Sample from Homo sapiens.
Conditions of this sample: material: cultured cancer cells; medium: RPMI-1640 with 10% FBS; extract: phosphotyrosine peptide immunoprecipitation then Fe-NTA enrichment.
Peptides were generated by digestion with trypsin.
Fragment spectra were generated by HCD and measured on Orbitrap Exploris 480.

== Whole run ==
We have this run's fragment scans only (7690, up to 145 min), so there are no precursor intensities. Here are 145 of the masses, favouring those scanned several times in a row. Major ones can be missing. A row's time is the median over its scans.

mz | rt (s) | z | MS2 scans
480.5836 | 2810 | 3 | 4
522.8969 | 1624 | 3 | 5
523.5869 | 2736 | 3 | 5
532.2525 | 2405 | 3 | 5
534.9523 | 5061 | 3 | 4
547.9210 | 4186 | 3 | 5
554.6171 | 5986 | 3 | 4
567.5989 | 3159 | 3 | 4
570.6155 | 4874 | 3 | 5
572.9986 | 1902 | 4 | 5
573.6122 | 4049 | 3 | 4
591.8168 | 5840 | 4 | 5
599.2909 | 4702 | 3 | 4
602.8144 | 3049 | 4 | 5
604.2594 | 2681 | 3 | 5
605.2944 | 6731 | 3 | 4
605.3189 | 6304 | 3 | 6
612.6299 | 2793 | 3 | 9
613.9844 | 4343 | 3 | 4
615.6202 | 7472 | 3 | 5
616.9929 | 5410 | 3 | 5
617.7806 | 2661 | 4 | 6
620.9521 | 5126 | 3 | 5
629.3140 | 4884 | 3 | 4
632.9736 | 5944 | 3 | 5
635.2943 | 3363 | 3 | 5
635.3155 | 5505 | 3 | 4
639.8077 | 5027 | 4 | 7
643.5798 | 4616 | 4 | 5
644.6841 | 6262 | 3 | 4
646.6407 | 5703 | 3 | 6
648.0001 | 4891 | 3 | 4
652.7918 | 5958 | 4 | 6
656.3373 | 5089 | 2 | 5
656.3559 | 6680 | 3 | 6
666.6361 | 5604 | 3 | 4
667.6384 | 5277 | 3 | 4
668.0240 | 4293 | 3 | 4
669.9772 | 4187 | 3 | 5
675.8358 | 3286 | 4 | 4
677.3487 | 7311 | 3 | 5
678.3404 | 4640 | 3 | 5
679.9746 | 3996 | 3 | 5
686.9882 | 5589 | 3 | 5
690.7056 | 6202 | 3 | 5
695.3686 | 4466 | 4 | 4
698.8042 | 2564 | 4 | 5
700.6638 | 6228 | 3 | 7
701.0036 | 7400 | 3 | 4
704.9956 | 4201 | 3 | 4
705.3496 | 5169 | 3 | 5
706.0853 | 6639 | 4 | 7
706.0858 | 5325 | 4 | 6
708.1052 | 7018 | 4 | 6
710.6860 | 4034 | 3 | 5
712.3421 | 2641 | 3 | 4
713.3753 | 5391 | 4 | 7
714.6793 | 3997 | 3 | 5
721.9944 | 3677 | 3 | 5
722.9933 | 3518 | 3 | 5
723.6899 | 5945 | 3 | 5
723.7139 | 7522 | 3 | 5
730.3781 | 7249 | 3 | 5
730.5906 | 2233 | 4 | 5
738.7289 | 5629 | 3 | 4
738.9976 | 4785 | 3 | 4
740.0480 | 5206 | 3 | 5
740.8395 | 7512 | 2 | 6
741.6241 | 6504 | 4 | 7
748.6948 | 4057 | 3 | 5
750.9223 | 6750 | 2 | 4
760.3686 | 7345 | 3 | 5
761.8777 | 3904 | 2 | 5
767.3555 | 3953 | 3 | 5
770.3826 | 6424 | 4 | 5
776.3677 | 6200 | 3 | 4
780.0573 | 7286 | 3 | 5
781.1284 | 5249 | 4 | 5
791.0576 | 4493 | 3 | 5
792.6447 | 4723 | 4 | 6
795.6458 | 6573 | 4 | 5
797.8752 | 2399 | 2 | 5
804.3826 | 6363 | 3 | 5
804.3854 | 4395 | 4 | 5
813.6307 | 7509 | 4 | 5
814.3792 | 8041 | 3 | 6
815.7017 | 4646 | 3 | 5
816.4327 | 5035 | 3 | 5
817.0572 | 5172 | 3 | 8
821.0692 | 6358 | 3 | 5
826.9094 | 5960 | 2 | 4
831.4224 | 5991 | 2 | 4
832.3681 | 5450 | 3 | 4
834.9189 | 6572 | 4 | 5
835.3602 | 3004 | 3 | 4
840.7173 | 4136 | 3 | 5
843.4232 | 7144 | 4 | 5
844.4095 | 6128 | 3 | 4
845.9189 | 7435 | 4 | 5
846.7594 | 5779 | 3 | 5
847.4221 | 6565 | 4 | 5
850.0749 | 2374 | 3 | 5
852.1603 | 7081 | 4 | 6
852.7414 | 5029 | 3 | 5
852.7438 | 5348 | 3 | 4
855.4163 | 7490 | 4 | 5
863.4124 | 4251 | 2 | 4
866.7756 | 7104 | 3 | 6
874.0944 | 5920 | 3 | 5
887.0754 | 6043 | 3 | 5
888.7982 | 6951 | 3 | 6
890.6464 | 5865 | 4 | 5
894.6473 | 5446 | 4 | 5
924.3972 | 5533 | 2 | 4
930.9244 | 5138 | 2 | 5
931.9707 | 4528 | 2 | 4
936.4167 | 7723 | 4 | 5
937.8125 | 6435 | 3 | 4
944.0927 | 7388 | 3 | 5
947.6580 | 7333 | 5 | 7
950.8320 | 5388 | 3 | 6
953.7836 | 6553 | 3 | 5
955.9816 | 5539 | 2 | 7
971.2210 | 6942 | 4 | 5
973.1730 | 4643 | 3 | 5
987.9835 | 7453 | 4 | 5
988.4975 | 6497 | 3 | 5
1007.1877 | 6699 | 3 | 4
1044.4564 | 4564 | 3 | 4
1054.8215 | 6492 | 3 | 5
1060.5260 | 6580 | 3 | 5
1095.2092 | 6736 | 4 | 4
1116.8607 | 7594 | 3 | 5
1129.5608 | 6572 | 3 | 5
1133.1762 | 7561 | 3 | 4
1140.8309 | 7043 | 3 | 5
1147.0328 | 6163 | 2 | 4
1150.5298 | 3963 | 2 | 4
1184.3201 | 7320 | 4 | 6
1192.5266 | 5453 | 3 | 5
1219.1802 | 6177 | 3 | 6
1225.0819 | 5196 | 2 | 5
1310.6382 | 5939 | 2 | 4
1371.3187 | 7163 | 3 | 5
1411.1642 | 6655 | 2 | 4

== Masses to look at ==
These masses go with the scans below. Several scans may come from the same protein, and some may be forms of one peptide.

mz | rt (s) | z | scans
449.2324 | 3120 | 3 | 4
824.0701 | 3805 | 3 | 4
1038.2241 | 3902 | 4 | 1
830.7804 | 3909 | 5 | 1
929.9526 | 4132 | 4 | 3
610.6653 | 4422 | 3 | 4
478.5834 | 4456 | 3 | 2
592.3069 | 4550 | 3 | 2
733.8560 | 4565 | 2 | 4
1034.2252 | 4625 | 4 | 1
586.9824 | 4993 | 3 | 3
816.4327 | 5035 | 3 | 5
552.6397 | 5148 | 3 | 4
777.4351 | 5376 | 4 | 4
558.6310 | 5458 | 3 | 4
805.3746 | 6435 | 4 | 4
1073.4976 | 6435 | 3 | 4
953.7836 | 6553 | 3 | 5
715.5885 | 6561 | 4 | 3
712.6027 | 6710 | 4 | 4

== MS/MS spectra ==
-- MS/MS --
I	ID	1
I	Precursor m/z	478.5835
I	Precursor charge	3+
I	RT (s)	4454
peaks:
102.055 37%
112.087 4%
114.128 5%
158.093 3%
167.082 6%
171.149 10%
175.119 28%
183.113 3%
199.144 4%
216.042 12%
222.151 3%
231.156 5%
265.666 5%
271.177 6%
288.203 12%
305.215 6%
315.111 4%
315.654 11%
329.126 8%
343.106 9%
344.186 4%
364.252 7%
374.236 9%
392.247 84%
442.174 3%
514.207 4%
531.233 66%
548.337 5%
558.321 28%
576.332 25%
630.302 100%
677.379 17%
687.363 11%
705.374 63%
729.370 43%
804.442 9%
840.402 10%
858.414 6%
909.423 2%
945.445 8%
Potential peptides: {"[TMTpro]-SPSEVVY[Phospho]LR": 0.99}
From: Metal transporter CNNM1 (CNNM1, Q9NRU3)
Annotation:
630.302: y4
392.247: b1
531.233: y3
705.374: b4
729.370: y5
102.055: immonium E
175.119: y1
558.321: b3-H2O
576.332: b3
677.379: a4
288.203: y2
216.042: immonium Y(ph)
687.363: b4-H2O
315.654: y4^2+
171.149: internal VV-CO
840.402: y6-H2O
804.442: b5
343.106: internal VY[Phospho]
945.445: y7
364.252: a1
271.177: y2-NH3
858.414: y6
305.215: tag ion
548.337: a3
514.207: y3-NH3
199.144: internal VV
315.111: internal VY[Phospho]-CO
112.087: immonium R-NH3
158.093: y1-NH3
442.174: internal VVY[Phospho]

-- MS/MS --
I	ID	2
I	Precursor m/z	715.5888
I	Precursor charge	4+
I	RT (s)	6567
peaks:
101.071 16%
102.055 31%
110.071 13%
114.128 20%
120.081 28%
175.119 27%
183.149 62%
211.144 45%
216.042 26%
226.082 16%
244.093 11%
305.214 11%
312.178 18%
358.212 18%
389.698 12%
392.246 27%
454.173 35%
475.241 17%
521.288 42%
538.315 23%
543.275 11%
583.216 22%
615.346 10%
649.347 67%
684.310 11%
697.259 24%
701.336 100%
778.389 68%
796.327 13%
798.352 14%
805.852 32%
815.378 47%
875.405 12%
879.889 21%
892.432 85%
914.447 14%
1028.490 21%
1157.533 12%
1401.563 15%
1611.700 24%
Potential peptides: {"[TMTpro]-SEQENPLFPIY[Phospho]ENVNPEYHR": 0.99}
From: Receptor-type tyrosine-protein phosphatase beta (PTPRB, P23467)
Annotation:
701.336: y5
892.432: b5
778.389: b4
649.347: b3
183.149: internal PL-CO
815.378: y6
211.144: internal PL
521.288: b2
454.173: internal PIY[Phospho]
805.852: y12^2+
102.055: immonium E
120.081: immonium F
175.119: y1
392.246: b1
216.042: immonium Y(ph)
697.259: internal PIY[Phospho]EN
583.216: internal PIY[Phospho]E
1028.490: y8
312.178: y2
358.212: internal PLF
475.241: y3
101.071: immonium Q
226.082: internal EN-H2O
798.352: y6-NH3
914.447: y7
796.327: internal PIY[Phospho]ENV
110.071: immonium H
1157.533: y9
875.405: b5-NH3
684.310: y5-NH3
244.093: internal EN
305.214: tag ion

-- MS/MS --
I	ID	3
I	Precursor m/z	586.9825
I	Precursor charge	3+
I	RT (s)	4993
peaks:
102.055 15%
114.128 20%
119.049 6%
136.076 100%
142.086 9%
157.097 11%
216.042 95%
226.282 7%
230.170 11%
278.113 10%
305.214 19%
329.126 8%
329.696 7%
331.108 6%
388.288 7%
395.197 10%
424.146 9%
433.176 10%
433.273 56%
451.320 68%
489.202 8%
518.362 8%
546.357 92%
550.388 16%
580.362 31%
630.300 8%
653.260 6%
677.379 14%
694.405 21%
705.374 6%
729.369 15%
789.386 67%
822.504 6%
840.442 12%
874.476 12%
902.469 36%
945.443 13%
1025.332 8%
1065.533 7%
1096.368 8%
Potential peptides: {"[TMTpro]-QIY[Phospho]IYNEK[TMTpro]": 0.99}
From: Nuclear pore complex protein Nup93 (NUP93, Q8N1F7)
Annotation:
136.076: immonium Y
216.042: immonium Y(ph)
546.357: b2
451.320: y1
789.386: b3
433.273: b1
902.469: b4
580.362: y2
694.405: y3
305.214: tag ion
102.055: immonium E
677.379: y3-NH3
874.476: a4
840.442: y4-NH3
278.113: internal YN
518.362: a2
1065.533: b5

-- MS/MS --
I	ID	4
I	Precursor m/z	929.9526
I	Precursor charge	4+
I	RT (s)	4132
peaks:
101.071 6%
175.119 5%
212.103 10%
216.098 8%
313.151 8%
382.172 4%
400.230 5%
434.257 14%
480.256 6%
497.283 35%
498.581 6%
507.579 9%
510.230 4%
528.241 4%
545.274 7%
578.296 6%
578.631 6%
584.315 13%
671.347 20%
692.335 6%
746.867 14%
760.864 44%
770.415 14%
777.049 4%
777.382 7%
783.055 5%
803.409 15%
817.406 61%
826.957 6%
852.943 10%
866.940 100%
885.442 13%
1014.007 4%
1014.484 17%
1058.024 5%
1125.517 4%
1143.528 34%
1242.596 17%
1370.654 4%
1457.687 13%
Potential peptides: {"[TMTpro]-EPGRPTPTY[Phospho]HLVPNTSQSQVEEDVSSPPQR": 0.95}
From: Y+L amino acid transporter 2 (SLC7A6, Q92536)
Annotation:
866.940: b12^2+
817.406: b11^2+
760.864: b10^2+
497.283: y4
1143.528: y10
671.347: y6
1014.484: y9
1242.596: y11
770.415: y7
434.257: b1
584.315: y5
1457.687: y13
885.442: y8
212.103: internal PN
507.579: b10^3+
313.151: internal PNT
216.098: internal NT
545.274: b11^3+
578.631: b12^3+ M+1
480.256: y4-NH3
692.335: b9^2+
101.071: immonium Q
578.296: b12^3+
175.119: y1
400.230: y3
1058.024: b16-NH3^2+
783.055: b18^3+
1014.007: b15-H2O^2+
1370.654: y12
528.241: internal PNTSQ
1125.517: y10-H2O

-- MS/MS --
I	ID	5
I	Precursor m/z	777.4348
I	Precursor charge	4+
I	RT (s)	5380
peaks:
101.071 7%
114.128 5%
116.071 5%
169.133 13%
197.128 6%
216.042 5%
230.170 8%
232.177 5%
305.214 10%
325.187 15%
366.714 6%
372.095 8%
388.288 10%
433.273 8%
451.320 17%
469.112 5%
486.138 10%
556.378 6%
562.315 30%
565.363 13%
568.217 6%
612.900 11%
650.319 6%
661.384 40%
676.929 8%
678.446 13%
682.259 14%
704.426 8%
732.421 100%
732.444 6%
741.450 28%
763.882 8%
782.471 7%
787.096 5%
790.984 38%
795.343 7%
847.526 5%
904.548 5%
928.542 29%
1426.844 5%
Potential peptides: {"[TMTpro]-QEVAPVQY[Phospho]NIVEQNK[TMTpro]LNK[TMTpro]": 0.99}
From: Roundabout homolog 1 (ROBO1, Q9Y6N7)
Annotation:
732.421: b4
661.384: b3
790.984: y8^2+
562.315: b2
928.542: b6
741.450: y7^2+
451.320: y1
325.187: internal PVQ
682.259: internal PVQY[Phospho]N
169.133: internal PV-CO
565.363: y2
678.446: y3
612.900: y5^2+
305.214: tag ion
486.138: internal QY[Phospho]N
704.426: a4
433.273: b1
676.929: y6^2+
372.095: internal QY[Phospho]
795.343: internal PVQY[Phospho]NI
101.071: immonium Q
782.471: y8-NH3^2+
197.128: internal PV
568.217: internal PVQY[Phospho]
732.444: y7-H2O^2+
216.042: immonium Y(ph)
847.526: y9^2+
904.548: y10^2+

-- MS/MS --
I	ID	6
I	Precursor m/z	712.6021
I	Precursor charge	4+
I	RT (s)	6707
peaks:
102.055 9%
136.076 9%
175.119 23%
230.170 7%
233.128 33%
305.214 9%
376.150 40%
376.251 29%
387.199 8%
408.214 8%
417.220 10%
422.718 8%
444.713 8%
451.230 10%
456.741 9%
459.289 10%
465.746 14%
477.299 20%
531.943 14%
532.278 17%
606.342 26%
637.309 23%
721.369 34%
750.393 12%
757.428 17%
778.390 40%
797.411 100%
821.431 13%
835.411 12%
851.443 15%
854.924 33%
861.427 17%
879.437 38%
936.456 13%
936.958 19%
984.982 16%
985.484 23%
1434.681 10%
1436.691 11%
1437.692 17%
Potential peptides: {"[TMTpro]-ATEDGTPYDPY[Phospho]K[TMTpro]ALWFER": 0.98}
From: Oxysterol-binding protein 1 (OSBP, P22059)
Annotation:
797.411: y9^2+
376.150: internal PYD
778.390: b5
879.437: b6
721.369: b4
854.924: y10^2+
376.251: b1
606.342: b3
175.119: y1
637.309: y4
985.484: y12^2+ M+1
477.299: b2
936.958: y11^2+ M+1
532.278: y9^3+ M+1
861.427: b6-H2O
984.982: y12^2+
851.443: a6
531.943: y9^3+
936.456: y11^2+
821.431: y6
750.393: y5
459.289: b2-H2O
451.230: y3
136.076: immonium Y
305.214: tag ion
102.055: immonium E

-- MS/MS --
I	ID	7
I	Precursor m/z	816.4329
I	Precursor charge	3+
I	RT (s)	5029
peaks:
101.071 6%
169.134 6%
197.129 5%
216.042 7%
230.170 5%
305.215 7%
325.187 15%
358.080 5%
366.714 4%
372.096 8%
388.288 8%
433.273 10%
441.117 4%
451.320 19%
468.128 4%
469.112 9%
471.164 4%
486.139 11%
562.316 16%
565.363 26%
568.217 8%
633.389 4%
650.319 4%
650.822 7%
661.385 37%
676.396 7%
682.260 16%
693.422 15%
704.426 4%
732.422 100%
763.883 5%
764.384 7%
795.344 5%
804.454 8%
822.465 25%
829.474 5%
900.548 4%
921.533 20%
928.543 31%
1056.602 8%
Relative to scan 5, the neutral mass is about 659.43 Da lighter. The peaks in common include that scan's b1, b2, b3, b4, b6, y1 and y2.
Potential peptides: {"[TMTpro]-QEVAPVQY[Phospho]NIVEQNK[TMTpro]": 0.99}
From: Roundabout homolog 1 (ROBO1, Q9Y6N7)
Annotation:
732.422: b4
661.385: b3
928.543: b6
565.363: y2
822.465: y4
921.533: y5
451.320: y1
562.316: b2
682.260: internal PVQY[Phospho]N
693.422: y3
325.187: internal PVQ
486.139: internal QY[Phospho]N
433.273: b1
568.217: internal PVQY[Phospho]
372.096: internal QY[Phospho]
804.454: y4-H2O
1056.602: b7
305.215: tag ion
676.396: y3-NH3
216.042: immonium Y(ph)
169.134: internal PV-CO
101.071: immonium Q
795.344: internal PVQY[Phospho]NI
829.474: b5
358.080: internal Y[Phospho]N
197.129: internal PV
633.389: a3
471.164: internal VQY[Phospho]
704.426: a4
900.548: a6

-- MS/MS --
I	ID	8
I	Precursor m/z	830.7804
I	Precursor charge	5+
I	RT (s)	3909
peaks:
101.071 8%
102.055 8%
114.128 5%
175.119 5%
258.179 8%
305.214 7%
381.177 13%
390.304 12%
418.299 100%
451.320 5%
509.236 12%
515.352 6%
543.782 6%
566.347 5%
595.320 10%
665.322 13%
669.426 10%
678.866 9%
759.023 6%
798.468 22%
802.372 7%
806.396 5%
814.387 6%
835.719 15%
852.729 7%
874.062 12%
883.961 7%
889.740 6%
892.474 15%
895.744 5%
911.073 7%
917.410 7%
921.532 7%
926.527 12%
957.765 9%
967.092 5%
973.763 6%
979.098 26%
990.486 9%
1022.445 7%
Potential peptides: {"[TMTpro]-LPPGEQC[Carbamidomethyl]EGEEDTEY[Phospho]M[Oxidation]TPSSRPLRPLDTSQSSR": 0.50, "[TMTpro]-LPPGEQC[Carbamidomethyl]EGEEDTEYM[Oxidation]T[Phospho]PSSRPLRPLDTSQSSR": 0.30, "[TMTpro]-LPPGEQC[Carbamidomethyl]EGEEDT[Phospho]EYM[Oxidation]TPSSRPLRPLDTSQSSR": 0.05}
From: E3 ubiquitin-protein ligase CBL (CBL, P22681)
Annotation for the first candidate:
418.299: b1
979.098: y25^3+
798.468: b5
892.474: y16^2+
835.719: y21^3+
381.177: internal PPGE
665.322: y6
874.062: y22^3+
509.236: internal PPGEQ
390.304: a1
926.527: b6
669.426: b4
595.320: y16^3+
990.486: y9
678.866: y12^2+
102.055: immonium E
101.071: immonium Q
883.961: y16-NH3^2+
305.214: tag ion
515.352: b2
759.023: y19^3+
175.119: y1

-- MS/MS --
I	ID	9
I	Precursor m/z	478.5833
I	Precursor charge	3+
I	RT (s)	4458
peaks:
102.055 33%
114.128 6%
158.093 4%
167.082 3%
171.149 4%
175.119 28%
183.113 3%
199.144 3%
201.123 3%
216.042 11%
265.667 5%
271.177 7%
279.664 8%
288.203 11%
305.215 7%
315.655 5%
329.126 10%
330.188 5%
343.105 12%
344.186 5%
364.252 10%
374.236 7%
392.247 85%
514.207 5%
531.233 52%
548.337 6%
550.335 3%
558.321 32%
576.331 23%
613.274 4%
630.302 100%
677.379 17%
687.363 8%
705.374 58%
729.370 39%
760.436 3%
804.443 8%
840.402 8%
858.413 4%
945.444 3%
Same precursor as scan 1 and at about the same time. Shared peaks include scan 1's y1, y2, y3, y4, y4^2+, y5, y6 and y7.
Potential peptides: {"[TMTpro]-SPSEVVY[Phospho]LR": 0.99}
From: Metal transporter CNNM1 (CNNM1, Q9NRU3)
Annotation:
630.302: y4
392.247: b1
705.374: b4
531.233: y3
729.370: y5
102.055: immonium E
558.321: b3-H2O
175.119: y1
576.331: b3
677.379: a4
343.105: internal VY[Phospho]
288.203: y2
216.042: immonium Y(ph)
364.252: a1
687.363: b4-H2O
840.402: y6-H2O
804.443: b5
305.215: tag ion
271.177: y2-NH3
548.337: a3
514.207: y3-NH3
315.655: y4^2+
171.149: internal VV-CO
858.413: y6
158.093: y1-NH3
613.274: y4-NH3
199.144: internal VV
945.444: y7

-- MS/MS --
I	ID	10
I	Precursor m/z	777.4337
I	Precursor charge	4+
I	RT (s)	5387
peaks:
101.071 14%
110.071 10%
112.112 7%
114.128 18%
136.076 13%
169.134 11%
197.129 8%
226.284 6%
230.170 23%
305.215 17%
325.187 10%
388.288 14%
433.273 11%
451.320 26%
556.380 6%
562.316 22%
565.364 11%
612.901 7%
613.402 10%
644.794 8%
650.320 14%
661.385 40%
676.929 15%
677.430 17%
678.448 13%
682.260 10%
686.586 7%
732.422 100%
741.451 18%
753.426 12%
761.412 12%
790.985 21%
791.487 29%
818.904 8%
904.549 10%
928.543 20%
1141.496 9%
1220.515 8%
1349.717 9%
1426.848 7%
The same precursor as scan 5 and at about the same time. Shared peaks include that scan's y1, y2, y3, y5^2+, y6^2+, y7^2+, y8^2+ and y10^2+.
Potential peptides: {"[TMTpro]-QEVAPVQY[Phospho]NIVEQNK[TMTpro]LNK[TMTpro]": 0.99}
From: Roundabout homolog 1 (ROBO1, Q9Y6N7)
Annotation:
732.422: b4
661.385: b3
791.487: y8^2+ M+1
451.320: y1
562.316: b2
790.985: y8^2+
928.543: b6
741.451: y7^2+
305.215: tag ion
677.430: y6^2+ M+1
676.929: y6^2+
101.071: immonium Q
136.076: immonium Y
678.448: y3
433.273: b1
169.134: internal PV-CO
565.364: y2
325.187: internal PVQ
682.260: internal PVQY[Phospho]N
904.549: y10^2+
613.402: y5^2+ M+1
197.129: internal PV
612.901: y5^2+

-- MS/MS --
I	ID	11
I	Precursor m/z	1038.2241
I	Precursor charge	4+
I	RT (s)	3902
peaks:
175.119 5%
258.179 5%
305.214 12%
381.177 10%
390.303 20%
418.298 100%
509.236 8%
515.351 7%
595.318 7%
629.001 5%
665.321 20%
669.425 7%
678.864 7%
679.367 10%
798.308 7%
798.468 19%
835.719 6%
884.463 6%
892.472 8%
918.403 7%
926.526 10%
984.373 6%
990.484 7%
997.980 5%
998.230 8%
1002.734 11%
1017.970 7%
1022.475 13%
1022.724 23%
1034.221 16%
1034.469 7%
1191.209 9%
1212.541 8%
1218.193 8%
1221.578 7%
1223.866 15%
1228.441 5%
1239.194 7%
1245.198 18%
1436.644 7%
Potential peptides: {"[TMTpro]-LPPGEQC[Carbamidomethyl]EGEEDTEY[Phospho]M[Oxidation]TPSSRPLRPLDTSQSSR": 0.55, "[TMTpro]-LPPGEQC[Carbamidomethyl]EGEEDTEYM[Oxidation]T[Phospho]PSSRPLRPLDTSQSSR": 0.25, "[TMTpro]-LPPGEQC[Carbamidomethyl]EGEEDT[Phospho]EYM[Oxidation]TPSSRPLRPLDTSQSSR": 0.10}
From: E3 ubiquitin-protein ligase CBL (CBL, P22681)
Annotation for the first candidate:
418.298: b1
665.321: y6
390.303: a1
798.468: b5
305.214: tag ion
381.177: internal PPGE
926.526: b6
679.367: y12^2+ M+1
509.236: internal PPGEQ
892.472: y16^2+
595.318: y16^3+
515.351: b2
990.484: y9
669.425: b4
678.864: y12^2+
835.719: y21^3+
175.119: y1
629.001: y17^3+

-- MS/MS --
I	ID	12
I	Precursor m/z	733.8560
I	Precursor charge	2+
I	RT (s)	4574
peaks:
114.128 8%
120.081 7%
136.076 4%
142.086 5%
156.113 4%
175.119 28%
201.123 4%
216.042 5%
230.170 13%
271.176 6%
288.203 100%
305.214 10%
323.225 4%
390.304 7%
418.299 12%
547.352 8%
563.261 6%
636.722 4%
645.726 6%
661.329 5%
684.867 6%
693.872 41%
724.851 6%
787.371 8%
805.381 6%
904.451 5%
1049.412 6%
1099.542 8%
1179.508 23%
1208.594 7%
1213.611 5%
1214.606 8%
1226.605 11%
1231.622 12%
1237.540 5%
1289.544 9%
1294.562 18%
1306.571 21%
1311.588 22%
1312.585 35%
Potential peptides: {"[TMTpro]-LY[Phospho]GSVC[Carbamidomethyl]DLR": 0.99}
From: Tandem C2 domains nuclear protein (TC2N, Q8N9U0)
Annotation:
288.203: y2
175.119: y1
1179.508: b7
418.299: b1
305.214: tag ion
787.371: b4-H2O
390.304: a1
563.261: y4
271.176: y2-NH3
1049.412: y8
805.381: b4
724.851: precursor-H2O^2+
684.867: precursor-H3PO4^2+
216.042: immonium Y(ph)
904.451: b5
661.329: b2
136.076: immonium Y

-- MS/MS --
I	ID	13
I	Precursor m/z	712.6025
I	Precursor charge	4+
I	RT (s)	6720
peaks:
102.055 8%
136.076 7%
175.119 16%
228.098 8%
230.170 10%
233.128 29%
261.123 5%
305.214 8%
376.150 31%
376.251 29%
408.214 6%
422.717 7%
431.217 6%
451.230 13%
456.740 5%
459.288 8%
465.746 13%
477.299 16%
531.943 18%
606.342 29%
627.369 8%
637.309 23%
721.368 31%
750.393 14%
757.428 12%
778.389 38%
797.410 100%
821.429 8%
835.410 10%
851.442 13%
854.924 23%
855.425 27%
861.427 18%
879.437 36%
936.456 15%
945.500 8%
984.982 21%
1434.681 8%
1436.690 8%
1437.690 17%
Same precursor as scan 6 and at about the same time. Shared peaks include scan 6's y4, y5, y6, y9^2+, y9^3+, y10^2+, y11^2+ and y12^2+.
Potential peptides: {"[TMTpro]-ATEDGTPYDPY[Phospho]K[TMTpro]ALWFER": 0.95}
From: Oxysterol-binding protein 1 (OSBP, P22059)
Annotation:
797.410: y9^2+
778.389: b5
879.437: b6
376.150: internal PYD
721.368: b4
376.251: b1
606.342: b3
233.128: internal PY-CO
855.425: y10^2+ M+1
854.924: y10^2+
637.309: y4
984.982: y12^2+
531.943: y9^3+
861.427: b6-H2O
175.119: y1
477.299: b2
936.456: y11^2+
750.393: y5
851.442: a6
451.230: y3
459.288: b2-H2O
305.214: tag ion
102.055: immonium E
821.429: y6
627.369: y7^2+
136.076: immonium Y
261.123: internal PY

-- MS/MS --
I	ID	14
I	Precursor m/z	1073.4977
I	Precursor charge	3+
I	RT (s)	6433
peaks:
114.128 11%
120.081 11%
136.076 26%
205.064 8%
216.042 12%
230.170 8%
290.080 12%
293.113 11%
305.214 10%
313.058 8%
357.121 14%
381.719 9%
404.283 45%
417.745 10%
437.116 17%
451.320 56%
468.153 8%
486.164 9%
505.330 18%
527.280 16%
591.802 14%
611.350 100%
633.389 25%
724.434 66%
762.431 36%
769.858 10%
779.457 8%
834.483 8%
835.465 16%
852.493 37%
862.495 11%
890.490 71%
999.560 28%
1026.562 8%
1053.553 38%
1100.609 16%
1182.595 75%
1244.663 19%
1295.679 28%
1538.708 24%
Potential peptides: {"[TMTpro]-VTQEQYELY[Phospho]C[Carbamidomethyl]EM[Oxidation]GSTFQLC[Carbamidomethyl]K[TMTpro]": 0.99}
From: E3 ubiquitin-protein ligase CBL (CBL, P22681) (or a close relative)
Annotation:
611.350: y2
1182.595: b7
890.490: b5
724.434: y3
451.320: y1
404.283: b1
1053.553: b6
852.493: y4
762.431: b4
1295.679: b8
999.560: y5
136.076: immonium Y
633.389: b3
1538.708: b9
1244.663: y8
505.330: b2
437.116: internal C[Carbamidomethyl]EM[Oxidation]
835.465: y4-NH3
1100.609: y6
357.121: internal LY[Phospho]
290.080: internal C[Carbamidomethyl]E
216.042: immonium Y(ph)
862.495: a5
120.081: immonium F
293.113: internal YE
305.214: tag ion
486.164: internal ELY[Phospho]
834.483: y4-H2O
205.064: internal M[Oxidation]G
468.153: internal ELY[Phospho]-H2O

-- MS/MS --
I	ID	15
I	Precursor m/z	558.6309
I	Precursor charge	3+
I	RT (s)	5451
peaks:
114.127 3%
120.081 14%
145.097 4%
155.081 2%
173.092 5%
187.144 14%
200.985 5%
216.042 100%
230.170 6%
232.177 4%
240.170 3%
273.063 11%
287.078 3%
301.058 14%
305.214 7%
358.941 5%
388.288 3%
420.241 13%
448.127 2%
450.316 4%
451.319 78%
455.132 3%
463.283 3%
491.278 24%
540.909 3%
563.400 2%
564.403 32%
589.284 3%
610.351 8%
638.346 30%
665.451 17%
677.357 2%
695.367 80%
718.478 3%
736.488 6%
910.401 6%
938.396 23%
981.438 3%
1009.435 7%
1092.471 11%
Potential peptides: {"[TMTpro]-DAFGY[Phospho]ATLK[TMTpro]": 0.99}
From: Rapamycin-insensitive companion of mTOR (RICTOR, Q6R327)
Annotation:
216.042: immonium Y(ph)
695.367: b4
451.319: y1
564.403: y2
638.346: b3
491.278: b2
938.396: b5
665.451: y3
120.081: immonium F
301.058: internal GY[Phospho]
420.241: b1
273.063: internal GY[Phospho]-CO
1092.471: b7-H2O
610.351: a3
1009.435: b6
305.214: tag ion
736.488: y4
910.401: a5
173.092: internal AT
145.097: internal AT-CO
718.478: y4-H2O
463.283: a2
981.438: a6
155.081: internal AT-H2O
677.357: b4-H2O
448.127: internal FGY[Phospho]

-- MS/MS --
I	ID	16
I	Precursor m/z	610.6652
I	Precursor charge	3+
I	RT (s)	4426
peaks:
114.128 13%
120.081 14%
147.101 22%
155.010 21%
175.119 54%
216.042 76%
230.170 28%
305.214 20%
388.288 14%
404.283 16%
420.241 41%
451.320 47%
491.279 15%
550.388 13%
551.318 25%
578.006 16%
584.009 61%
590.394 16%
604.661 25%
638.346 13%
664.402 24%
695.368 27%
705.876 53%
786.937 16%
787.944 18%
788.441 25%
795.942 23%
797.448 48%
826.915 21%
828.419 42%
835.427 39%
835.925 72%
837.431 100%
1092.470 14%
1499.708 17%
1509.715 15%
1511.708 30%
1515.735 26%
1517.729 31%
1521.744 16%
Against scan 15, the neutral mass is about 156.10 Da heavier. Shared peaks include that scan's b1, b2, b3 and b4.
Potential peptides: {"[TMTpro]-DAFGY[Phospho]ATLK[TMTpro]R": 0.95}
From: Rapamycin-insensitive companion of mTOR (RICTOR, Q6R327)
Annotation:
216.042: immonium Y(ph)
175.119: y1
705.876: y9^2+
420.241: b1
695.368: b4
604.661: precursor-H2O^3+
305.214: tag ion
578.006: precursor-H3PO4^3+
590.394: y2-NH3
491.279: b2
120.081: immonium F
1092.470: b7-H2O
638.346: b3

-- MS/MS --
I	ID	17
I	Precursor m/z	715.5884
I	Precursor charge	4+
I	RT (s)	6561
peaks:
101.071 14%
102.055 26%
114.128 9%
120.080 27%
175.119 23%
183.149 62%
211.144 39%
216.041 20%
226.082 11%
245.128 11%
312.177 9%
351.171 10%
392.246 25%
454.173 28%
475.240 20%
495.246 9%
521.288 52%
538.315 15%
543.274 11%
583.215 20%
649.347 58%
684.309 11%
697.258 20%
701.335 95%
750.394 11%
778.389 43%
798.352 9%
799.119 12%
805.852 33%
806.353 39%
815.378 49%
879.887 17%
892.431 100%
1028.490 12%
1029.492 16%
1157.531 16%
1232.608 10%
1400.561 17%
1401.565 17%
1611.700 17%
The same precursor as scan 2 and at about the same time. The peaks in common include scan 2's y1, y2, y3, y5, y6, y8, y9 and y12^2+.
Potential peptides: {"[TMTpro]-SEQENPLFPIY[Phospho]ENVNPEYHR": 0.99}
From: Receptor-type tyrosine-protein phosphatase beta (PTPRB, P23467)
Annotation:
892.431: b5
701.335: y5
183.149: internal PL-CO
649.347: b3
521.288: b2
815.378: y6
778.389: b4
806.353: y12^2+ M+1
211.144: internal PL
805.852: y12^2+
454.173: internal PIY[Phospho]
120.080: immonium F
102.055: immonium E
392.246: b1
175.119: y1
697.258: internal PIY[Phospho]EN
216.041: immonium Y(ph)
475.240: y3
583.215: internal PIY[Phospho]E
1401.565: y10 M+1
1400.561: y10
1157.531: y9
101.071: immonium Q
1028.490: y8
750.394: a4
684.309: y5-NH3
245.128: internal FP
351.171: y5^2+
1232.608: b8-NH3
312.177: y2
798.352: y6-NH3

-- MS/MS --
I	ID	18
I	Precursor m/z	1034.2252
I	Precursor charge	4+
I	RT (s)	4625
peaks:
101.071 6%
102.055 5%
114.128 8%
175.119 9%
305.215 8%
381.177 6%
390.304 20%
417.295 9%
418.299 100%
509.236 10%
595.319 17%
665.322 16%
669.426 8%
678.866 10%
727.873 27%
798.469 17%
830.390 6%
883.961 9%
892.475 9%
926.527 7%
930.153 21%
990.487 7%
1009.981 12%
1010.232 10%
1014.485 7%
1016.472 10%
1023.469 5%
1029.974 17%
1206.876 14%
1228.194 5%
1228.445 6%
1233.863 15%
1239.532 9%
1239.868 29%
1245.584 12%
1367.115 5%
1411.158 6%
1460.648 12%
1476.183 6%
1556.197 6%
Potential peptides: {"[TMTpro]-LPPGEQC[Carbamidomethyl]EGEEDTEY[Phospho]MTPSSRPLRPLDTSQSSR": 0.50, "[TMTpro]-LPPGEQC[Carbamidomethyl]EGEEDTEYMT[Phospho]PSSRPLRPLDTSQSSR": 0.30, "[TMTpro]-LPPGEQC[Carbamidomethyl]EGEEDT[Phospho]EYMTPSSRPLRPLDTSQSSR": 0.10}
From: E3 ubiquitin-protein ligase CBL (CBL, P22681)
Annotation for the first candidate:
418.299: b1
1239.868: y32^3+ M+1
390.304: a1
595.319: y16^3+
798.469: b5
1029.974: precursor-NH3^4+
665.322: y6
678.866: y12^2+
509.236: internal PPGEQ
1239.532: y32^3+
175.119: y1
883.961: y16-NH3^2+
892.475: y16^2+
669.426: b4
305.215: tag ion
926.527: b6
990.487: y9
381.177: internal PPGE
830.390: y21^3+
101.071: immonium Q
102.055: immonium E
1367.115: y23^2+

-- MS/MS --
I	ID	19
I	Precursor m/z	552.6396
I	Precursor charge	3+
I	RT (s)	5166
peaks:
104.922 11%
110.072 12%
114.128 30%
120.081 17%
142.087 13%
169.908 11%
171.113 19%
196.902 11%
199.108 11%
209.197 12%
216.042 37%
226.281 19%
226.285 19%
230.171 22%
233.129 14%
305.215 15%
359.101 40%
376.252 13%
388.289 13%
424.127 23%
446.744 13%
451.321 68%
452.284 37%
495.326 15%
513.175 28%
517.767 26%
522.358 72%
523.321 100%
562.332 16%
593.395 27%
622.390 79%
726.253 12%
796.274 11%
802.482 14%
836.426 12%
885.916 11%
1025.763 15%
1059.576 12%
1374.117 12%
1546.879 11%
Potential peptides: {"[TMTpro]-FAVPTY[Phospho]AAK[TMTpro]": 0.98}
From: Disintegrin and metalloproteinase domain-containing protein 9 (ADAM9, Q13443)
Annotation:
523.321: b2
622.390: b3
522.358: y2
451.321: y1
216.042: immonium Y(ph)
452.284: b1
513.175: internal PTY[Phospho]A
593.395: y3
517.767: y6^2+
171.113: internal AV
120.081: immonium F
495.326: a2
305.215: tag ion
802.482: b5-H2O
836.426: y4
199.108: internal PT

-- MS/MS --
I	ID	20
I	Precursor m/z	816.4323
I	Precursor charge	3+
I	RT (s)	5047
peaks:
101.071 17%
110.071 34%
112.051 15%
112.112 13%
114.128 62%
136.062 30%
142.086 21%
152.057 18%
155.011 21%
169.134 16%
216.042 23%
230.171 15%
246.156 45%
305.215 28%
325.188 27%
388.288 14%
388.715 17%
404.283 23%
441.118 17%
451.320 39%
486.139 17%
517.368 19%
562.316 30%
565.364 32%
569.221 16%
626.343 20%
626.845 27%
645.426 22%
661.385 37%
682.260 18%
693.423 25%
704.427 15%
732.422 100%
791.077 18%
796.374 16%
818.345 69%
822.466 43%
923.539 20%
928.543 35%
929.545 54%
Same precursor as scan 7 and at about the same time. The peaks in common include scan 7's b2, b3, b4, b6, y1, y2, y3 and y4.
Potential peptides: {"[TMTpro]-QEVAPVQY[Phospho]NIVEQNK[TMTpro]": 0.99}
From: Roundabout homolog 1 (ROBO1, Q9Y6N7)
Annotation:
732.422: b4
822.466: y4
451.320: y1
661.385: b3
928.543: b6
565.364: y2
562.316: b2
305.215: tag ion
325.188: internal PVQ
693.423: y3
216.042: immonium Y(ph)
682.260: internal PVQY[Phospho]N
101.071: immonium Q
486.139: internal QY[Phospho]N
704.427: a4

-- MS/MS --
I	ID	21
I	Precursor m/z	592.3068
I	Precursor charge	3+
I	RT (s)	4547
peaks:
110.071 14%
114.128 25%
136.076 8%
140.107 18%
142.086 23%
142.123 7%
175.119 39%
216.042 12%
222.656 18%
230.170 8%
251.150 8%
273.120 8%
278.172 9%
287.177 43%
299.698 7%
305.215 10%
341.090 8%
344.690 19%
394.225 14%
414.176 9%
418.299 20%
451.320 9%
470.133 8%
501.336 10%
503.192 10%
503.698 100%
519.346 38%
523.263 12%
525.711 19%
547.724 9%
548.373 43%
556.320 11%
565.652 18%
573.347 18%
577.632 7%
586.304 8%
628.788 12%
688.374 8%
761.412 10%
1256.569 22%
Potential peptides: {"[TMTpro]-LTPY[Phospho]EVDELRR": 0.99}
From: Probable ATP-dependent RNA helicase DDX17 (DDX17, Q92841)
Annotation:
287.177: y4^2+
175.119: y1
519.346: b2
1256.569: y9
418.299: b1
344.690: y5^2+
222.656: y3^2+
573.347: y4
394.225: y6^2+
628.788: y9^2+
216.042: immonium Y(ph)
556.320: y4-NH3
305.215: tag ion
501.336: b2-H2O
278.172: y4-H2O^2+
470.133: internal PY[Phospho]E
136.076: immonium Y
688.374: y5
586.304: precursor-H2O^3+
341.090: internal PY[Phospho]

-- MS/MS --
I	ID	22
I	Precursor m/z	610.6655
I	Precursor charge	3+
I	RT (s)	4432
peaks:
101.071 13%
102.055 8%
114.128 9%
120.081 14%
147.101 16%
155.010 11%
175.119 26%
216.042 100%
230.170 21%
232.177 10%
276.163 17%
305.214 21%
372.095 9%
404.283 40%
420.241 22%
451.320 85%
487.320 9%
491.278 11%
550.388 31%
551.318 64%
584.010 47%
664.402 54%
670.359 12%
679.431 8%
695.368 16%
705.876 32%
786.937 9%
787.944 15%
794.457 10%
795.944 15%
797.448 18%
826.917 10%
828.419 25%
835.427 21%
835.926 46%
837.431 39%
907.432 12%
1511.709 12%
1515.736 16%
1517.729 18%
The same precursor as scan 16 and at about the same time. Recurring here: scan 16's b1, b2, b4, y1 and y9^2+.
Potential peptides: {"[TMTpro]-DAFGY[Phospho]ATLK[TMTpro]R": 0.85}
From: Rapamycin-insensitive companion of mTOR (RICTOR, Q6R327)
Annotation:
216.042: immonium Y(ph)
705.876: y9^2+
175.119: y1
420.241: b1
305.214: tag ion
695.368: b4
120.081: immonium F
670.359: y8^2+
491.278: b2

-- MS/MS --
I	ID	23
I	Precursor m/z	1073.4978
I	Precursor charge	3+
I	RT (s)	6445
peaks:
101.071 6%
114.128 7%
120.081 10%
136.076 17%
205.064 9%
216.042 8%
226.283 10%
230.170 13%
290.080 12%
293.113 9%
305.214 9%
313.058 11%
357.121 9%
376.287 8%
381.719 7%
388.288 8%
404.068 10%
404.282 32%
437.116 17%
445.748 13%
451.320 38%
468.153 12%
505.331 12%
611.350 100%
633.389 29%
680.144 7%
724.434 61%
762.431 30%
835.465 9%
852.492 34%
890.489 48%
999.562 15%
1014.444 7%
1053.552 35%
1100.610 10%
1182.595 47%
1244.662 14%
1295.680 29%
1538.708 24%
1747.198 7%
The same precursor as scan 14 and at about the same time. The peaks in common include that scan's b9, y1, y2, y3, y4, y5, y6 and y8.
Potential peptides: {"[TMTpro]-VTQEQYELY[Phospho]C[Carbamidomethyl]EM[Oxidation]GSTFQLC[Carbamidomethyl]K[TMTpro]": 0.99}
From: E3 ubiquitin-protein ligase CBL (CBL, P22681) (or a close relative)
Annotation:
611.350: y2
724.434: y3
890.489: b5
1182.595: b7
451.320: y1
1053.552: b6
852.492: y4
404.282: b1
762.431: b4
633.389: b3
1295.680: b8
1538.708: b9
136.076: immonium Y
437.116: internal C[Carbamidomethyl]EM[Oxidation]
999.562: y5
1244.662: y8
505.331: b2
290.080: internal C[Carbamidomethyl]E
120.081: immonium F
1100.610: y6
404.068: internal Y[Phospho]C[Carbamidomethyl]
205.064: internal M[Oxidation]G
305.214: tag ion
357.121: internal LY[Phospho]
835.465: y4-NH3
293.113: internal YE
376.287: a1
216.042: immonium Y(ph)
680.144: internal Y[Phospho]C[Carbamidomethyl]EM[Oxidation]
101.071: immonium Q

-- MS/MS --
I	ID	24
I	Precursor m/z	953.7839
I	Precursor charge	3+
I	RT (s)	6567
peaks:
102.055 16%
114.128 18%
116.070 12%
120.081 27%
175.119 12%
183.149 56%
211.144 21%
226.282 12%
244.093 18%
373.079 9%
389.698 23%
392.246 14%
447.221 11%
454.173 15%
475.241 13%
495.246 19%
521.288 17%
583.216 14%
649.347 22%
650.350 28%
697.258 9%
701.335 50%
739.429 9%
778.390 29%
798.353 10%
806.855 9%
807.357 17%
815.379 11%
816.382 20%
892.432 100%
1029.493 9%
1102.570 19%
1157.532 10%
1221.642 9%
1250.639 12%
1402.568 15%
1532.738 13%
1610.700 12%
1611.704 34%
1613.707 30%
The same neutral mass as scan 2, at another charge and at about the same time. Shared peaks include that scan's b3, b4, b5, y1, y3, y5, y6 and y9.
Potential peptides: {"[TMTpro]-SEQENPLFPIY[Phospho]ENVNPEYHR": 0.99}
From: Receptor-type tyrosine-protein phosphatase beta (PTPRB, P23467)
Annotation:
892.432: b5
183.149: internal PL-CO
701.335: y5
778.390: b4
120.081: immonium F
649.347: b3
211.144: internal PL
1102.570: b7
244.093: internal EN
521.288: b2
102.055: immonium E
454.173: internal PIY[Phospho]
583.216: internal PIY[Phospho]E
392.246: b1
475.241: y3
175.119: y1
1610.700: y12
815.379: y6
1157.532: y9
798.353: y6-NH3
697.258: internal PIY[Phospho]EN
373.079: internal Y[Phospho]E

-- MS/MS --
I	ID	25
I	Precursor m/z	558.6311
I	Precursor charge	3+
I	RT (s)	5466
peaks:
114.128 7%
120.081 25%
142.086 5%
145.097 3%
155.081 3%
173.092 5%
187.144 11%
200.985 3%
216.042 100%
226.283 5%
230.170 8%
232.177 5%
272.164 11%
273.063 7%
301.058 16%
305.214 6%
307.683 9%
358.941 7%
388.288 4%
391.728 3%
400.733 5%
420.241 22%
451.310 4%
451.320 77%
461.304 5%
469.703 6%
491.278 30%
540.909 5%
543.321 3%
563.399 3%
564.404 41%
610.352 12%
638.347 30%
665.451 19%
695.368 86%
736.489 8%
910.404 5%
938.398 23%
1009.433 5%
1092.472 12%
Same precursor as scan 15 and at about the same time. Recurring here: scan 15's b3, b4, b5, b6, y1, y2, y3 and y4.
Potential peptides: {"[TMTpro]-DAFGY[Phospho]ATLK[TMTpro]": 0.99}
From: Rapamycin-insensitive companion of mTOR (RICTOR, Q6R327)
Annotation:
216.042: immonium Y(ph)
695.368: b4
451.320: y1
564.404: y2
638.347: b3
491.278: b2
120.081: immonium F
938.398: b5
420.241: b1
665.451: y3
301.058: internal GY[Phospho]
610.352: a3
1092.472: b7-H2O
736.489: y4
273.063: internal GY[Phospho]-CO
305.214: tag ion
173.092: internal AT
910.404: a5
1009.433: b6
145.097: internal AT-CO
155.081: internal AT-H2O

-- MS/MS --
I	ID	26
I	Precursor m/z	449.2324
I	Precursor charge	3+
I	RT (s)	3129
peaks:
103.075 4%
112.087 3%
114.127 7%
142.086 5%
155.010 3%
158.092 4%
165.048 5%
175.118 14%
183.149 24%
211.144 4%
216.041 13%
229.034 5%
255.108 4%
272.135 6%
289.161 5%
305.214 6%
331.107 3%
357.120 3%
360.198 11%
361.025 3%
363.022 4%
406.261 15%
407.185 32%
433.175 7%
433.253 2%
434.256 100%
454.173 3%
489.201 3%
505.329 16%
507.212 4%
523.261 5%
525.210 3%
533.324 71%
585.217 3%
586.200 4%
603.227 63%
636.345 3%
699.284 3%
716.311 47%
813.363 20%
Potential peptides: {"[TMTpro]-EVPIY[Phospho]ANR": 0.99}
From: Disintegrin and metalloproteinase domain-containing protein 9 (ADAM9, Q13443)
Annotation:
434.256: b1
533.324: b2
603.227: y4
716.311: y5
407.185: y6^2+
183.149: internal PI-CO
813.363: y6
505.329: a2
406.261: a1
175.118: y1
216.041: immonium Y(ph)
360.198: y3
272.135: y2-NH3
305.214: tag ion
289.161: y2
211.144: internal PI
586.200: y4-NH3
158.092: y1-NH3
454.173: internal PIY[Phospho]
357.120: internal IY[Phospho]
112.087: immonium R-NH3
699.284: y5-NH3
525.210: internal PIY[Phospho]A
585.217: y4-H2O

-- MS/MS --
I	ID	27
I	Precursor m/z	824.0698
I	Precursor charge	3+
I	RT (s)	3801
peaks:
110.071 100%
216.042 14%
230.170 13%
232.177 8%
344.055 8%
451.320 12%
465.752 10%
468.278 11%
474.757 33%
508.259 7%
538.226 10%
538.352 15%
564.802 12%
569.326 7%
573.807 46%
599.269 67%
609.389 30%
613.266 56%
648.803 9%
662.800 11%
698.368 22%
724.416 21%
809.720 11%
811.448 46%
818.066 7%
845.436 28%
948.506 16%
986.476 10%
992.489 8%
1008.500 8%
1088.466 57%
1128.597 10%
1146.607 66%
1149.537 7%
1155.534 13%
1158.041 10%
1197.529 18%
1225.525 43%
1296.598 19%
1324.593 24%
Potential peptides: {"[TMTpro]-YTEFY[Phospho]HVPTHSDASK[TMTpro]": 0.99}
From: PDZ and LIM domain protein 5 (PDLIM5, Q96HC4)
Annotation:
110.071: immonium H
1146.607: y8
1088.466: b5
613.266: b6^2+
573.807: y8^2+
811.448: y5
1225.525: b6
474.757: y6^2+
609.389: y3
845.436: b4
1324.593: b7
698.368: b3
724.416: y4
1296.598: a7
1197.529: a6
948.506: y6
538.352: y2
216.042: immonium Y(ph)
451.320: y1
564.802: y8-H2O^2+
468.278: b1
662.800: b7^2+
538.226: internal PTHSD
1128.597: y8-H2O
465.752: y6-H2O^2+
818.066: precursor-H2O^3+
569.326: b2

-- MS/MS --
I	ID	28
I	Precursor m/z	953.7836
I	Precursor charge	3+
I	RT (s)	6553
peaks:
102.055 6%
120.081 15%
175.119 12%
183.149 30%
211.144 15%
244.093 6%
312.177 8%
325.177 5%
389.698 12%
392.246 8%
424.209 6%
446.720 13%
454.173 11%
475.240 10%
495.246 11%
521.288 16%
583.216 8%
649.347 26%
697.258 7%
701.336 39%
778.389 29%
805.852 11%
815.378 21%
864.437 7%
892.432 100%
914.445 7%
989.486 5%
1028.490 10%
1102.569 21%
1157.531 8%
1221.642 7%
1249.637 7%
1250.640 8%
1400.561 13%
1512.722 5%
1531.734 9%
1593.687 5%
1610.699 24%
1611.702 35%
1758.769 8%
Same precursor as scan 24 and at about the same time. Shared peaks include scan 24's b5, b7, y1, y3, y5, y6, y9 and y12.
Potential peptides: {"[TMTpro]-SEQENPLFPIY[Phospho]ENVNPEYHR": 0.99}
From: Receptor-type tyrosine-protein phosphatase beta (PTPRB, P23467)
Annotation:
892.432: b5
701.336: y5
1611.702: y12 M+1
183.149: internal PL-CO
778.389: b4
649.347: b3
1610.699: y12
815.378: y6
1102.569: b7
521.288: b2
211.144: internal PL
120.081: immonium F
1400.561: y10
175.119: y1
805.852: y12^2+
454.173: internal PIY[Phospho]
475.240: y3
1028.490: y8
1157.531: y9
312.177: y2
583.216: internal PIY[Phospho]E
392.246: b1
1250.640: b8 M+1
1221.642: a8
697.258: internal PIY[Phospho]EN
864.437: a5
1249.637: b8
914.445: y7
244.093: internal EN
102.055: immonium E
989.486: b6

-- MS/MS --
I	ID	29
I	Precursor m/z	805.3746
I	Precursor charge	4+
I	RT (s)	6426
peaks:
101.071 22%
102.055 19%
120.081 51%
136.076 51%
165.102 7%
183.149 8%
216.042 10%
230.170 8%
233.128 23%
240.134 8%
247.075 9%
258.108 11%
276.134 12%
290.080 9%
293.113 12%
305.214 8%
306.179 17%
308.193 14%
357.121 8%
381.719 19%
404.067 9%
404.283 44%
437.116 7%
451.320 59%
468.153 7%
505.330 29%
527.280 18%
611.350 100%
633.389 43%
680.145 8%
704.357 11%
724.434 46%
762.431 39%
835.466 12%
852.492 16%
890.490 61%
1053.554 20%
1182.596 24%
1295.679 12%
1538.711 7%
The same neutral mass as scan 14, in a different charge state and at about the same time. The peaks in common include scan 14's b6, b7, b8, b9, y1, y2, y3 and y4.
Potential peptides: {"[TMTpro]-VTQEQYELY[Phospho]C[Carbamidomethyl]EM[Oxidation]GSTFQLC[Carbamidomethyl]K[TMTpro]": 0.80, "[TMTpro]-VTQEQYELYC[Carbamidomethyl]EM[Oxidation]GST[Phospho]FQLC[Carbamidomethyl]K[TMTpro]": 0.10, "[TMTpro]-VTQEQYELYC[Carbamidomethyl]EM[Oxidation]GS[Phospho]TFQLC[Carbamidomethyl]K[TMTpro]": 0.05}
From: E3 ubiquitin-protein ligase CBL (CBL, P22681) (or a close relative)
Annotation for the first candidate:
611.350: y2
890.490: b5
451.320: y1
136.076: immonium Y
120.081: immonium F
724.434: y3
404.283: b1
633.389: b3
762.431: b4
505.330: b2
1182.596: b7
101.071: immonium Q
1053.554: b6
102.055: immonium E
306.179: y2^2+
852.492: y4
293.113: internal YE
276.134: internal FQ
835.466: y4-NH3
1295.679: b8
258.108: internal QE
216.042: immonium Y(ph)
404.067: internal Y[Phospho]C[Carbamidomethyl]
290.080: internal C[Carbamidomethyl]E
305.214: tag ion
357.121: internal LY[Phospho]
680.145: internal Y[Phospho]C[Carbamidomethyl]EM[Oxidation]
1538.711: b9
437.116: internal C[Carbamidomethyl]EM[Oxidation]

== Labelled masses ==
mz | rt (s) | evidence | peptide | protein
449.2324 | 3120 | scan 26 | [TMTpro]-EVPIY[Phospho]ANR | ADAM9
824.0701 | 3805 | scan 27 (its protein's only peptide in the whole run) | [TMTpro]-YTEFY[Phospho]HVPTHSDASK[TMTpro] | PDLIM5 (rests on one peptide)
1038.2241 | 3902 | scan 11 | [TMTpro]-LPPGEQC[Carbamidomethyl]EGEEDTEY[Phospho]M[Oxidation]TPSSRPLRPLDTSQSSR (site uncertain) | CBL
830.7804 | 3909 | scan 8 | [TMTpro]-LPPGEQC[Carbamidomethyl]EGEEDTEY[Phospho]M[Oxidation]TPSSRPLRPLDTSQSSR (site uncertain) | CBL
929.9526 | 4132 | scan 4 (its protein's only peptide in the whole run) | [TMTpro]-EPGRPTPTY[Phospho]HLVPNTSQSQVEEDVSSPPQR | SLC7A6 (rests on one peptide)
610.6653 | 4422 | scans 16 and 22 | [TMTpro]-DAFGY[Phospho]ATLK[TMTpro]R | RICTOR
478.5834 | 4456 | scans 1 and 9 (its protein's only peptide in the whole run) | [TMTpro]-SPSEVVY[Phospho]LR | CNNM1 (rests on one peptide)
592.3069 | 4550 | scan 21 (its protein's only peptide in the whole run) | [TMTpro]-LTPY[Phospho]EVDELRR | DDX17 (rests on one peptide)
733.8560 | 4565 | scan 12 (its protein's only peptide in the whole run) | [TMTpro]-LY[Phospho]GSVC[Carbamidomethyl]DLR | TC2N (rests on one peptide)
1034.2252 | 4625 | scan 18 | [TMTpro]-LPPGEQC[Carbamidomethyl]EGEEDTEY[Phospho]MTPSSRPLRPLDTSQSSR (site uncertain) | CBL
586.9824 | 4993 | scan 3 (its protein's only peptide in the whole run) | [TMTpro]-QIY[Phospho]IYNEK[TMTpro] | NUP93 (rests on one peptide)
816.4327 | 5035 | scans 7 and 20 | [TMTpro]-QEVAPVQY[Phospho]NIVEQNK[TMTpro] | ROBO1
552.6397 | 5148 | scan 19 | [TMTpro]-FAVPTY[Phospho]AAK[TMTpro] | ADAM9
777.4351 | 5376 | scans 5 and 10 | [TMTpro]-QEVAPVQY[Phospho]NIVEQNK[TMTpro]LNK[TMTpro] | ROBO1
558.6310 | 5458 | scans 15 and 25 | [TMTpro]-DAFGY[Phospho]ATLK[TMTpro] | RICTOR
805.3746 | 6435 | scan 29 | [TMTpro]-VTQEQYELY[Phospho]C[Carbamidomethyl]EM[Oxidation]GSTFQLC[Carbamidomethyl]K[TMTpro] (site uncertain) | CBL (or a close relative)
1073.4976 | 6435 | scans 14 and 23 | [TMTpro]-VTQEQYELY[Phospho]C[Carbamidomethyl]EM[Oxidation]GSTFQLC[Carbamidomethyl]K[TMTpro] | CBL (or a close relative)
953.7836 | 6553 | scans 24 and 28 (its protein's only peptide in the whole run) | [TMTpro]-SEQENPLFPIY[Phospho]ENVNPEYHR | PTPRB (rests on one peptide)
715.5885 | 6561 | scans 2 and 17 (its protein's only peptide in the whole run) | [TMTpro]-SEQENPLFPIY[Phospho]ENVNPEYHR | PTPRB (rests on one peptide)
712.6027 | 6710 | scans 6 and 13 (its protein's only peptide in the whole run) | [TMTpro]-ATEDGTPYDPY[Phospho]K[TMTpro]ALWFER | OSBP (rests on one peptide)

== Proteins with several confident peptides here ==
- Scans 5, 7, 10 and 20: 2 peptides of Roundabout homolog 1 (ROBO1, Q9Y6N7). These scans cover residues 1107-1124 of its 1651 residues.
- Scans 8, 11, 14, 18, 23 and 29: 2 peptides of E3 ubiquitin-protein ligase CBL (CBL, P22681). These scans cover residues 363-382 and 686-718 of its 906 residues. 1 of the peptides could also come from a close relative.
- Scans 15, 16, 22 and 25: 2 peptides of Rapamycin-insensitive companion of mTOR (RICTOR, Q6R327). These scans cover residues 1326-1335 of its 1708 residues.
- Scans 19 and 26: 2 peptides of Disintegrin and metalloproteinase domain-containing protein 9 (ADAM9, Q13443). These scans cover residues 765-781 of its 819 residues.